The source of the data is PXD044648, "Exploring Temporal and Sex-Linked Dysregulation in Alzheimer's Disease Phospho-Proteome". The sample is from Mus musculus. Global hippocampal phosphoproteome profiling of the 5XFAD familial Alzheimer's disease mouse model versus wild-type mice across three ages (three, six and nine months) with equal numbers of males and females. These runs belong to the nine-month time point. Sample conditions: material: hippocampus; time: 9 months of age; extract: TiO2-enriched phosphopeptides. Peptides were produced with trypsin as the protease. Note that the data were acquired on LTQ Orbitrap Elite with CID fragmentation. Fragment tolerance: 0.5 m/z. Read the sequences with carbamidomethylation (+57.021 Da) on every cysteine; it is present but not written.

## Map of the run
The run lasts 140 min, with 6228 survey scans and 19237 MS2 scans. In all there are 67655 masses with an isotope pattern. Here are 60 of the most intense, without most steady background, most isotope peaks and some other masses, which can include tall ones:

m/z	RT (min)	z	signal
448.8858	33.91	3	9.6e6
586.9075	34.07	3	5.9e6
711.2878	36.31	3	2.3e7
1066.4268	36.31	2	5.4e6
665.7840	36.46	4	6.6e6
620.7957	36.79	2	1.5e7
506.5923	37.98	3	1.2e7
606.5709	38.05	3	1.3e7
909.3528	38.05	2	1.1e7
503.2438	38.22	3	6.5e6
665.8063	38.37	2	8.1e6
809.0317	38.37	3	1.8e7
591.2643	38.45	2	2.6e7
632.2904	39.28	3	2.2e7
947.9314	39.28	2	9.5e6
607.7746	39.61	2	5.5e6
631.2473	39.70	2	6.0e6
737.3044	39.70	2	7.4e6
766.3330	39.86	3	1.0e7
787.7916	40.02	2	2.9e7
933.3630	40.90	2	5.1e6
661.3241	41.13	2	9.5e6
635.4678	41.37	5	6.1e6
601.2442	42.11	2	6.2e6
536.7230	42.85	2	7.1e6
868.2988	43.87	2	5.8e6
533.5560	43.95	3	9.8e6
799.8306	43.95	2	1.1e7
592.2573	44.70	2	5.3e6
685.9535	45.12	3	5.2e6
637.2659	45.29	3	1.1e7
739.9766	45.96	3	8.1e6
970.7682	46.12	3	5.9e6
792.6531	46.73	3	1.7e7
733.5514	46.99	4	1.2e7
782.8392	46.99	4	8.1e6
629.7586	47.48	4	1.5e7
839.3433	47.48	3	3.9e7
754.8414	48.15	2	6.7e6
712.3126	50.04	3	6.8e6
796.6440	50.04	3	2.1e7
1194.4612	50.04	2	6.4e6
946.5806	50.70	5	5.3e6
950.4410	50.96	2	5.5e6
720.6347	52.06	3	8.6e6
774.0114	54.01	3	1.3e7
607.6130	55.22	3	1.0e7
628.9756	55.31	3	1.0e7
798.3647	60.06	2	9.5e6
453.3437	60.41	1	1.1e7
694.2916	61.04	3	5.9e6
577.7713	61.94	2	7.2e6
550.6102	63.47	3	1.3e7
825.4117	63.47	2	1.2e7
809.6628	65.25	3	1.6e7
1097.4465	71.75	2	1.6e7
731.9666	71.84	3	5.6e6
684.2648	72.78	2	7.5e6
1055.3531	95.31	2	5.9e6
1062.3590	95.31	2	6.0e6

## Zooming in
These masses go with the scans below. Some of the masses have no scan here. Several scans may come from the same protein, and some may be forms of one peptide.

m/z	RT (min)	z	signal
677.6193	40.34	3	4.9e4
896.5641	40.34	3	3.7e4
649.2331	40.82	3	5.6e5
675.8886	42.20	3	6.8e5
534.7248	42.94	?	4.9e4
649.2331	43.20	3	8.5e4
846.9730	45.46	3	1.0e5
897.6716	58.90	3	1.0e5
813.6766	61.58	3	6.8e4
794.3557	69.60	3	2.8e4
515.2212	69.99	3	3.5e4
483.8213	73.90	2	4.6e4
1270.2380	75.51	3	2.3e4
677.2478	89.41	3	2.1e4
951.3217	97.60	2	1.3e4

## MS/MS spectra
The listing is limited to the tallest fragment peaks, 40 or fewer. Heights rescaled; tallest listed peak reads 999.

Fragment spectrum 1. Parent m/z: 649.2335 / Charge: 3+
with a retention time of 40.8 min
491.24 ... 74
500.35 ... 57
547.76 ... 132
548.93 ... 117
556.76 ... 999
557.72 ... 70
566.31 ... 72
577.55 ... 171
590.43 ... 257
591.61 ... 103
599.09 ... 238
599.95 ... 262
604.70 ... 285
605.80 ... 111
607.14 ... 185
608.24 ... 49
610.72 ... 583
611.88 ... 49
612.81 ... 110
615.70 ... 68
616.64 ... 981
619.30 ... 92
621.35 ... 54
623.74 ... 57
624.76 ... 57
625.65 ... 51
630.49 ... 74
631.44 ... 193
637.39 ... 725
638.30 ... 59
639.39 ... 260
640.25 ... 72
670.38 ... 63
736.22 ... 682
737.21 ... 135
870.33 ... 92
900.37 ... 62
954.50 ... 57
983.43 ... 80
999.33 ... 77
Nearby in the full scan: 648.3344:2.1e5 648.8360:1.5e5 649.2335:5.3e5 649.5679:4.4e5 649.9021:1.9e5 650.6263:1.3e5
Proposed sequence: ESS[+79.9663]ESTNT[+79.9663]TIEDEDTK
Conf.: doubtful
Other contenders: ES[+79.9663]SESTNT[+79.9663]TIEDEDTK (doubtful); ESS[+79.9663]ESTNTT[+79.9663]IEDEDTK (doubtful); ES[+79.9663]SESTNTT[+79.9663]IEDEDTK (doubtful)
Protein: Calcium/calmodulin-dependent protein kinase type II subunit alpha (Camk2a, P11798), if the peptide is right
Fragment matches for the leading candidate: y5 at 607.14 | y6 at 736.22 | y9++ at 566.31 | b5 at 599.95 | b11++ at 670.38 | b9-H3PO4 at 999.33 | b9-H3PO4++ at 500.35 | b10-H3PO4++ at 556.76 | b11-H3PO4++ at 621.35 | precursor-H3PO4+++ at 616.64 | y5 isotope at 608.24 | y6 isotope at 737.21

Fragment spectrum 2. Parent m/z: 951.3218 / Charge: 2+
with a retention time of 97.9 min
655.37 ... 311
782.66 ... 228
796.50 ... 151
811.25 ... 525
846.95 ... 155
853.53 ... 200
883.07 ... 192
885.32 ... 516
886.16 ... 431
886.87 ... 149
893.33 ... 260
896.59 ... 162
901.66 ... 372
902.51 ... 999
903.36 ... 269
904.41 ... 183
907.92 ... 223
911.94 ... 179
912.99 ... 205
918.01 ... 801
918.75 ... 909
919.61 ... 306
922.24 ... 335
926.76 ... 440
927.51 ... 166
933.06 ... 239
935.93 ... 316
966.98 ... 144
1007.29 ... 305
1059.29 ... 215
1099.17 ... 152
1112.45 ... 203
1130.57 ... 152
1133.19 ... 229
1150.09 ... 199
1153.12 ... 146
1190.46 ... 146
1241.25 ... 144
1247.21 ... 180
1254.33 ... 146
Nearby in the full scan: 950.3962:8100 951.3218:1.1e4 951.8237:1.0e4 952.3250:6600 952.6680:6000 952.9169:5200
Proposed sequence: EESEES[+79.9663]DDDMGFGLFD
Conf.: tentative
Other contenders: EES[+79.9663]EESDDDMGFGLFD (doubtful)
Protein: Large ribosomal subunit protein P2 (Rplp2, P99027), if the peptide is right
Fragment matches for the leading candidate: y6 at 655.37 | b10 at 1247.21 | precursor-H3PO4++ at 902.51

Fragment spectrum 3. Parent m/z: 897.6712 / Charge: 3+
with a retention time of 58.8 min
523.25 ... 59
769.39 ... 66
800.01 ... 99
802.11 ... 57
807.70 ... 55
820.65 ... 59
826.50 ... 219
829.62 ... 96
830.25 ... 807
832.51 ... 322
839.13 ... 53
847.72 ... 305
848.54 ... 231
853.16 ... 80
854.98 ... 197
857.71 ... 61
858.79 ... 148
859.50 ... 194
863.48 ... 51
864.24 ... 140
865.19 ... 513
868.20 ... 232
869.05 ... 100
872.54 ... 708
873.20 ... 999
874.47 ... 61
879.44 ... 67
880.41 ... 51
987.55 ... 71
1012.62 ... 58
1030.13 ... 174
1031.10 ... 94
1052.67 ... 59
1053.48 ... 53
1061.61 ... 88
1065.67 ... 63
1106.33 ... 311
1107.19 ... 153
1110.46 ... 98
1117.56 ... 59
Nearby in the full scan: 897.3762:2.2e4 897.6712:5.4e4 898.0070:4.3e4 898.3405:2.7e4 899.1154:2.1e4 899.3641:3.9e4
Proposed sequence: DGDALDLEES[+79.9663]S[+79.9663]SS[+79.9663]EHAERPPGPR
Conf.: doubtful
Other contenders: DGDALDLEES[+79.9663]S[+79.9663]S[+79.9663]SEHAERPPGPR (doubtful); DGDALDLEES[+79.9663]SS[+79.9663]S[+79.9663]EHAERPPGPR (doubtful); DGDALDLEESS[+79.9663]S[+79.9663]S[+79.9663]EHAERPPGPR (doubtful)
Protein: Alpha-2A adrenergic receptor (Adra2a, Q01338), if the peptide is right
Fragment matches for the leading candidate: y5 at 523.25 | y8 at 879.44 | y18++ at 1110.46 | y20+++ at 802.11 | y22+++ at 859.50 | y18-H3PO4++ at 1061.61 | b15-H3PO4++ at 857.71 | precursor-H3PO4+++ at 865.19

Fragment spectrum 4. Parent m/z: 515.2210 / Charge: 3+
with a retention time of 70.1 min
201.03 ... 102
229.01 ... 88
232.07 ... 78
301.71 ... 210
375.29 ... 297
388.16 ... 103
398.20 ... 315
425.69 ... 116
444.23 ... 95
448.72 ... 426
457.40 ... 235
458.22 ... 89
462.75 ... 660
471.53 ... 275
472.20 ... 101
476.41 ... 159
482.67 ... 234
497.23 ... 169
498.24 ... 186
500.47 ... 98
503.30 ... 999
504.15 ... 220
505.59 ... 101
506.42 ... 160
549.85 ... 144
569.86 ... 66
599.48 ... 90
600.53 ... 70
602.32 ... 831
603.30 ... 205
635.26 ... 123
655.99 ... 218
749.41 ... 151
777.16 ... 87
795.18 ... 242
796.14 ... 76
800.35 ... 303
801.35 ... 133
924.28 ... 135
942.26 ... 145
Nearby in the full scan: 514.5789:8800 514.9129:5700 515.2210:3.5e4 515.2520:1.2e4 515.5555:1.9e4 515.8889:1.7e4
Proposed sequence: [-17.0265]-QHSY[+79.9663]DTFVDLQK
Conf.: tentative
Other contenders: [-17.0265]-QHS[+79.9663]YDTFVDLQK (tentative)
Protein: Glutamate receptor ionotropic, NMDA 2B (Grin2b, Q01097)
Fragment matches for the leading candidate: y3 at 388.16 | y4 at 503.30 | y5 at 602.32 | y5++ at 301.71 | y6 at 749.41 | y6++ at 375.29 | y7++ at 425.69 | b6 at 795.18 | b6++ at 398.20 | b7 at 942.26 | b7++ at 471.53 | b10++ at 635.26 | b2-NH3 at 232.07 | b6-H2O at 777.16 | b7-H2O at 924.28 | b7-H2O++ at 462.75 | b9-H2O++ at 569.86 | y4 isotope at 504.15 | y5 isotope at 603.30 | b6 isotope at 796.14

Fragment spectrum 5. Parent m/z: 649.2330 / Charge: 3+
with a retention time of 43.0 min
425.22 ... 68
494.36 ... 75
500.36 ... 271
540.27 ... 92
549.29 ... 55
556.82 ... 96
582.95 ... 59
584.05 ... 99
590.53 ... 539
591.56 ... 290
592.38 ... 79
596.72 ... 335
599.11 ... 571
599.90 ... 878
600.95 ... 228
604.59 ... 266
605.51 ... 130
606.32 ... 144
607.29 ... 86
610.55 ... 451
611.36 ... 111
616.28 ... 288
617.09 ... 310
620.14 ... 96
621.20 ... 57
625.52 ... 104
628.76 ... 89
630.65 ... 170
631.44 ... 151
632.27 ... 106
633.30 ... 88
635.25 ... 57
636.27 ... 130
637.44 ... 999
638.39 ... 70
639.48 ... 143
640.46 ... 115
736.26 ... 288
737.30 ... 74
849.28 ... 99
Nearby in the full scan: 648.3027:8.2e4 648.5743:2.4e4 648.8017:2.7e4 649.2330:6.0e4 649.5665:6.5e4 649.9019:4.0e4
Proposed sequence: ESS[+79.9663]ES[+79.9663]TNTTIEDEDTK
Conf.: doubtful
Other contenders: ES[+79.9663]SES[+79.9663]TNTTIEDEDTK (doubtful); ES[+79.9663]S[+79.9663]ESTNTTIEDEDTK (doubtful); ESS[+79.9663]EST[+79.9663]NTTIEDEDTK (doubtful)
Protein: Calcium/calmodulin-dependent protein kinase type II subunit alpha (Camk2a, P11798), if the peptide is right
Fragment matches for the leading candidate: y6 at 736.26 | y7 at 849.28 | y7++ at 425.22 | b9++ at 549.29 | b9-H3PO4++ at 500.36 | b9-H2O++ at 540.27 | b10-H3PO4++ at 556.82 | b10-H2O++ at 596.72 | y6 isotope at 737.30

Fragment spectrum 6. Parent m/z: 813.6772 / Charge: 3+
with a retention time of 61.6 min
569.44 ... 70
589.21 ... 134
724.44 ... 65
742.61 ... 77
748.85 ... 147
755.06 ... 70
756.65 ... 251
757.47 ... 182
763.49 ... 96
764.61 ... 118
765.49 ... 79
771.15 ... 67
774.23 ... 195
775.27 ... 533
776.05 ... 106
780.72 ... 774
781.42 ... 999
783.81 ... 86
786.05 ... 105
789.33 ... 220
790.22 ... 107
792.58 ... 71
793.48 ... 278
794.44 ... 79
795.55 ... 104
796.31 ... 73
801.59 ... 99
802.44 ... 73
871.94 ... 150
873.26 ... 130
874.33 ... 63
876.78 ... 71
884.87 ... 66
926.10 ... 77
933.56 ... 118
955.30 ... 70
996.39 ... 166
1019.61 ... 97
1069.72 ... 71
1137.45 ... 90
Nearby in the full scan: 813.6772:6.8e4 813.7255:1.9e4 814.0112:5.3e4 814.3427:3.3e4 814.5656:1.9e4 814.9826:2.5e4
Proposed sequence: SDVS[+79.9663]DIS[+79.9663]THTVTYGNIEGNAAK
Conf.: doubtful
Other contenders: S[+79.9663]DVSDIS[+79.9663]THTVTYGNIEGNAAK (doubtful); SDVS[+79.9663]DISTHT[+79.9663]VTYGNIEGNAAK (doubtful); SDVS[+79.9663]DIST[+79.9663]HTVTYGNIEGNAAK (doubtful)
Protein: Glutamate receptor ionotropic, NMDA 2B (Grin2b, Q01097), if the peptide is right
Fragment matches for the leading candidate: y6 at 589.21 | y9 at 873.26 | y11 at 1137.45 | y11++ at 569.44 | y16++ at 871.94 | b13++ at 783.81 | b16++ at 926.10 | b14-H3PO4++ at 763.49 | b16-H3PO4++ at 876.78 | b13-H2O++ or b13-NH3++ at 775.27 | precursor-H3PO4+++ at 781.42 | y9 isotope at 874.33

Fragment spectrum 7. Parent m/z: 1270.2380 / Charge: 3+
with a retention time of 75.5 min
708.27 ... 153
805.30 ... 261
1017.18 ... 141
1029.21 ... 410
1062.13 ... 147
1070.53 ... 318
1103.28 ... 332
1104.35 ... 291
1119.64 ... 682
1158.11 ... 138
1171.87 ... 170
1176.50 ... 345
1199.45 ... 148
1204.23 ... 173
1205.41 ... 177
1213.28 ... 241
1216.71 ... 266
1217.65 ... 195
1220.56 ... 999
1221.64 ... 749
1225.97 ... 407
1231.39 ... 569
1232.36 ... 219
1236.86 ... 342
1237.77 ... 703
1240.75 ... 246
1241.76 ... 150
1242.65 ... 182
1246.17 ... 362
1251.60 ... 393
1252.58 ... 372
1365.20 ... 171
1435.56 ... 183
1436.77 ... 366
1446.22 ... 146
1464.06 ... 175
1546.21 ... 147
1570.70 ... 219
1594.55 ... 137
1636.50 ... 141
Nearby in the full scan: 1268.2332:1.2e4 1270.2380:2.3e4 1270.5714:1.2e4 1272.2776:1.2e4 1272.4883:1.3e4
Proposed sequence: TLGSQSFNTSDSTMLT[+79.9663]PPSS[+79.9663]PPPPPPPNEEPATLR at M+1
Conf.: leaning
Other contenders: TLGSQSFNTSDSTMLT[+79.9663]PPS[+79.9663]SPPPPPPPNEEPATLR at M+1 (doubtful)
Protein: [F-actin]-monooxygenase MICAL3 (Mical3, Q8CJ19)
Fragment matches for the leading candidate: y11 at 1220.56 | y19++ at 1029.21 | y20++ at 1119.64 | y21++ at 1176.50 | y26++ at 1436.77 | b15 at 1570.70 | b19++ at 1017.18 | b23++ at 1246.17 | y20-H3PO4++ at 1070.53 | y11 isotope at 1221.64

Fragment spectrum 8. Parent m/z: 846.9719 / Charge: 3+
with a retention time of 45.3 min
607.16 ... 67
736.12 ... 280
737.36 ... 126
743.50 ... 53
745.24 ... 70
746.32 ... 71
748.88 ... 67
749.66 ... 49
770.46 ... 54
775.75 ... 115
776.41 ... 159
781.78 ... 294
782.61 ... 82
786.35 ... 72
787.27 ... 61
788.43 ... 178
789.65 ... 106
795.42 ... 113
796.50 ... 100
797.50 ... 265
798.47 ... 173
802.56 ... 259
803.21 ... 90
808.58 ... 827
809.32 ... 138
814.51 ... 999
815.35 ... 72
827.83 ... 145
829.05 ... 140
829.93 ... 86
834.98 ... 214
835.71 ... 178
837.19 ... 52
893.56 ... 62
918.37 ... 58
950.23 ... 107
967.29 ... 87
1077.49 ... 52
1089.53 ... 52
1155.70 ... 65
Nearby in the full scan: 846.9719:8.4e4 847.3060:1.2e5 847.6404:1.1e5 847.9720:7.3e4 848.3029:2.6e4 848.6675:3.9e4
Proposed sequence: NDGVKES[+79.9663]S[+79.9663]ES[+79.9663]TNTTIEDEDTK
Conf.: doubtful
Other contenders: NDGVKES[+79.9663]SES[+79.9663]TNT[+79.9663]TIEDEDTK (doubtful); NDGVKES[+79.9663]S[+79.9663]EST[+79.9663]NTTIEDEDTK (doubtful); NDGVKES[+79.9663]S[+79.9663]ESTNT[+79.9663]TIEDEDTK (doubtful)
Protein: Calcium/calmodulin-dependent protein kinase type II subunit alpha (Camk2a, P11798), if the peptide is right
Fragment matches for the leading candidate: y5 at 607.16 | y8 at 950.23 | y13++ at 781.78 | y17++ at 1077.49 | y19++ at 1155.70 | y20+++ at 809.32 | b13++ at 795.42 | b16++ at 967.29 | b13-H3PO4++ at 746.32 | b13-H2O++ at 786.35 | precursor-H3PO4+++ at 814.51

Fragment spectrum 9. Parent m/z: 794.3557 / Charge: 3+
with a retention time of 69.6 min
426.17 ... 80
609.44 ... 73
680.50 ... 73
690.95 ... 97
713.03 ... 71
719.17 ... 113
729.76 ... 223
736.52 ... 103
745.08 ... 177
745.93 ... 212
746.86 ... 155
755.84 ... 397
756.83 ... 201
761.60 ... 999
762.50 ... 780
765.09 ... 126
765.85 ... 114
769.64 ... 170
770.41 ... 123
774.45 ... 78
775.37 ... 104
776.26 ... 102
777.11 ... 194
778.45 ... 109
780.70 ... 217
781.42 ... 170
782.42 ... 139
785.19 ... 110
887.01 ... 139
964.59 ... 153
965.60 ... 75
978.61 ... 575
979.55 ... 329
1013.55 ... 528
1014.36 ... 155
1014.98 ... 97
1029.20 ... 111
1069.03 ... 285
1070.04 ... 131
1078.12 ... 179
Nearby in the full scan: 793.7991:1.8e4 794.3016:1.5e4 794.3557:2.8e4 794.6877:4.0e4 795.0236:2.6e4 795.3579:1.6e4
Proposed sequence: ILEPRPQS[+79.9663]PDLCDDDVEFR
Conf.: leaning
Protein: Septin-4 (Septin4, P28661), if the peptide is right
Fragment matches: y11++ at 690.95 | y12++ at 774.45 | y14++ at 887.01 | y16++ at 1013.55 | y17++ at 1078.12 | y17+++ at 719.17 | b5 at 609.44 | y17-H3PO4++ at 1029.20 | y17-H2O+++ at 713.03 | precursor-H3PO4+++ at 761.60

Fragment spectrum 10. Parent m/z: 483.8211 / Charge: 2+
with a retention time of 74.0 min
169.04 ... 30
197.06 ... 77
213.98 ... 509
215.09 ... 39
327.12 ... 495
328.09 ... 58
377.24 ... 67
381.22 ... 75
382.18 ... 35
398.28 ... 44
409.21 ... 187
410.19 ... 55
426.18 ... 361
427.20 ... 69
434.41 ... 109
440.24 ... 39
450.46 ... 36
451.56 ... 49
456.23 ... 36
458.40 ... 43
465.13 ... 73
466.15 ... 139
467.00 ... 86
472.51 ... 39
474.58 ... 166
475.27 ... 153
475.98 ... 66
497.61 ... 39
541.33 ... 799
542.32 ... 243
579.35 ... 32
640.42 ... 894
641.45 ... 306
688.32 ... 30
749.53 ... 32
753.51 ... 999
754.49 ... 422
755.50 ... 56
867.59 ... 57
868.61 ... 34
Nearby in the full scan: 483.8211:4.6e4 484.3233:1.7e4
Proposed sequence: VNIVPILAK
Conf.: tentative
Other contenders: VNIVPLIAK (tentative)
Protein: Septin-4 (Septin4, P28661) (or a close relative)
Fragment matches for the leading candidate: y5 at 541.33 | y6 at 640.42 | y7 at 753.51 | y7++ at 377.24 | y8 at 867.59 | y8++ at 434.41 | b2 at 213.98 | b3 at 327.12 | b4 at 426.18 | b7 at 749.53 | b2-NH3 at 197.06 | b4-NH3 at 409.21 | a4 at 398.28 | precursor-H2O++ at 474.58 | b4-NH3 isotope at 410.19 | y5 isotope at 542.32 | y6 isotope at 641.45 | y7 isotope at 754.49 | y8 isotope at 868.61

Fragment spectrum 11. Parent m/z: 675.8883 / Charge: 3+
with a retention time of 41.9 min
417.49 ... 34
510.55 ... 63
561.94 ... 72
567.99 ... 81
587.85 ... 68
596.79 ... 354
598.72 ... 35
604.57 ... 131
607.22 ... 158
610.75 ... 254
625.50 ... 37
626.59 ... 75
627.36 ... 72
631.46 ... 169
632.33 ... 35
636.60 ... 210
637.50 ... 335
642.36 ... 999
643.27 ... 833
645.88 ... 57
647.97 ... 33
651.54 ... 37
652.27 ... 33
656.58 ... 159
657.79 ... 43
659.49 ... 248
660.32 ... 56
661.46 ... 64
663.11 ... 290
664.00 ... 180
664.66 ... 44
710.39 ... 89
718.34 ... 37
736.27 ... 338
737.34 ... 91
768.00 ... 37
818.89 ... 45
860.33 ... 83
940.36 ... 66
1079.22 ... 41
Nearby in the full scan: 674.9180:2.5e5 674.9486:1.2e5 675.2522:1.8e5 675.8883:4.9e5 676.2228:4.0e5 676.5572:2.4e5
Proposed sequence: ESS[+79.9663]ESTNT[+79.9663]T[+79.9663]IEDEDTK
Conf.: doubtful
Other contenders: ES[+79.9663]SESTNT[+79.9663]T[+79.9663]IEDEDTK (doubtful); ES[+79.9663]S[+79.9663]ES[+79.9663]TNTTIEDEDTK (doubtful); ESS[+79.9663]EST[+79.9663]NT[+79.9663]TIEDEDTK (doubtful)
Protein: Calcium/calmodulin-dependent protein kinase type II subunit alpha (Camk2a, P11798), if the peptide is right
Fragment matches for the leading candidate: y5 at 607.22 | y6 at 736.27 | y10++ at 663.11 | b10++ at 645.88 | b11++ at 710.39 | b12++ at 768.00 | y6-H2O at 718.34 | b9-H3PO4 at 1079.22 | b10-H3PO4++ at 596.79 | b10-H2O++ at 636.60 | b11-H3PO4++ at 661.46 | y6 isotope at 737.34

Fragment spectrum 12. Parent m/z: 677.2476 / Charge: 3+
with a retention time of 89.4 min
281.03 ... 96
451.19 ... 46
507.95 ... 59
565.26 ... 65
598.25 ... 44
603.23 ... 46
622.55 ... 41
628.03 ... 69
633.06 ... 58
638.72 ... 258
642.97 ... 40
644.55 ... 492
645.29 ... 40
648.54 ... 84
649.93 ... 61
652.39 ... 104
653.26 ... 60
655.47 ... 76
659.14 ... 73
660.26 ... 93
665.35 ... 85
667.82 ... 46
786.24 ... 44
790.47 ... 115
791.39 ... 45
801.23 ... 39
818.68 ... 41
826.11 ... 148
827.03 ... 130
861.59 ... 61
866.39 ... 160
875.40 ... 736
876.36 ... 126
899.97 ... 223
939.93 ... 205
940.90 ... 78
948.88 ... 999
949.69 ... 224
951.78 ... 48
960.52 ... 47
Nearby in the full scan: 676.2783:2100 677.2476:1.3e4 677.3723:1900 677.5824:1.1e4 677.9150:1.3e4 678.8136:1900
Proposed sequence: KEESEES[+79.9663]DDDMGFGLFD
Conf.: leaning
Other contenders: KEES[+79.9663]EESDDDMGFGLFD (doubtful)
Protein: Large ribosomal subunit protein P2 (Rplp2, P99027)
Fragment matches for the leading candidate: y2 at 281.03 | y4 at 451.19 | y5 at 598.25 | y6 at 655.47 | y7 at 786.24 | b5 at 603.23 | b8++ at 507.95 | b9++ at 565.26 | b13++ at 790.47 | b14++ at 818.68 | b15++ at 875.40 | b16++ at 948.88 | b7-H3PO4 at 801.23 | b12-H3PO4++ at 667.82 | b15-H2O++ at 866.39 | b16-H3PO4++ at 899.97 | b16-H2O++ at 939.93 | precursor-H3PO4+++ at 644.55

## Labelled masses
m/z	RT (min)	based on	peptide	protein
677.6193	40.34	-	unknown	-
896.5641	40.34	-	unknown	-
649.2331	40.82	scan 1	ESS[+79.9663]ESTNT[+79.9663]TIEDEDTK (only a guess)	Camk2a, if the peptide is right
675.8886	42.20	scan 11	ESS[+79.9663]ESTNT[+79.9663]T[+79.9663]IEDEDTK (only a guess)	Camk2a, if the peptide is right
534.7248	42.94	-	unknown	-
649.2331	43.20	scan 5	ESS[+79.9663]ES[+79.9663]TNTTIEDEDTK (only a guess)	Camk2a, if the peptide is right
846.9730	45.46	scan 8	NDGVKES[+79.9663]S[+79.9663]ES[+79.9663]TNTTIEDEDTK (only a guess)	Camk2a, if the peptide is right
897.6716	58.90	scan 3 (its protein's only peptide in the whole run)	DGDALDLEES[+79.9663]S[+79.9663]SS[+79.9663]EHAERPPGPR (only a guess)	Adra2a, if the peptide is right (rests on one peptide)
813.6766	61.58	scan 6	SDVS[+79.9663]DIS[+79.9663]THTVTYGNIEGNAAK (only a guess)	Grin2b, if the peptide is right
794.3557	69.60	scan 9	ILEPRPQS[+79.9663]PDLCDDDVEFR (uncertain)	Septin4, if the peptide is right
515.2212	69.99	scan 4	[-17.0265]-QHSY[+79.9663]DTFVDLQK (site uncertain)	Grin2b
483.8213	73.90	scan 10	VNIVPILAK (I or L uncertain)	Septin4 (or a close relative)
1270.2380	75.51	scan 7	TLGSQSFNTSDSTMLT[+79.9663]PPSS[+79.9663]PPPPPPPNEEPATLR at M+1 (site uncertain)	Mical3
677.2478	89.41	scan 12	KEESEES[+79.9663]DDDMGFGLFD (site uncertain)	Rplp2
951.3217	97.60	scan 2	EESEES[+79.9663]DDDMGFGLFD (only a guess)	Rplp2, if the peptide is right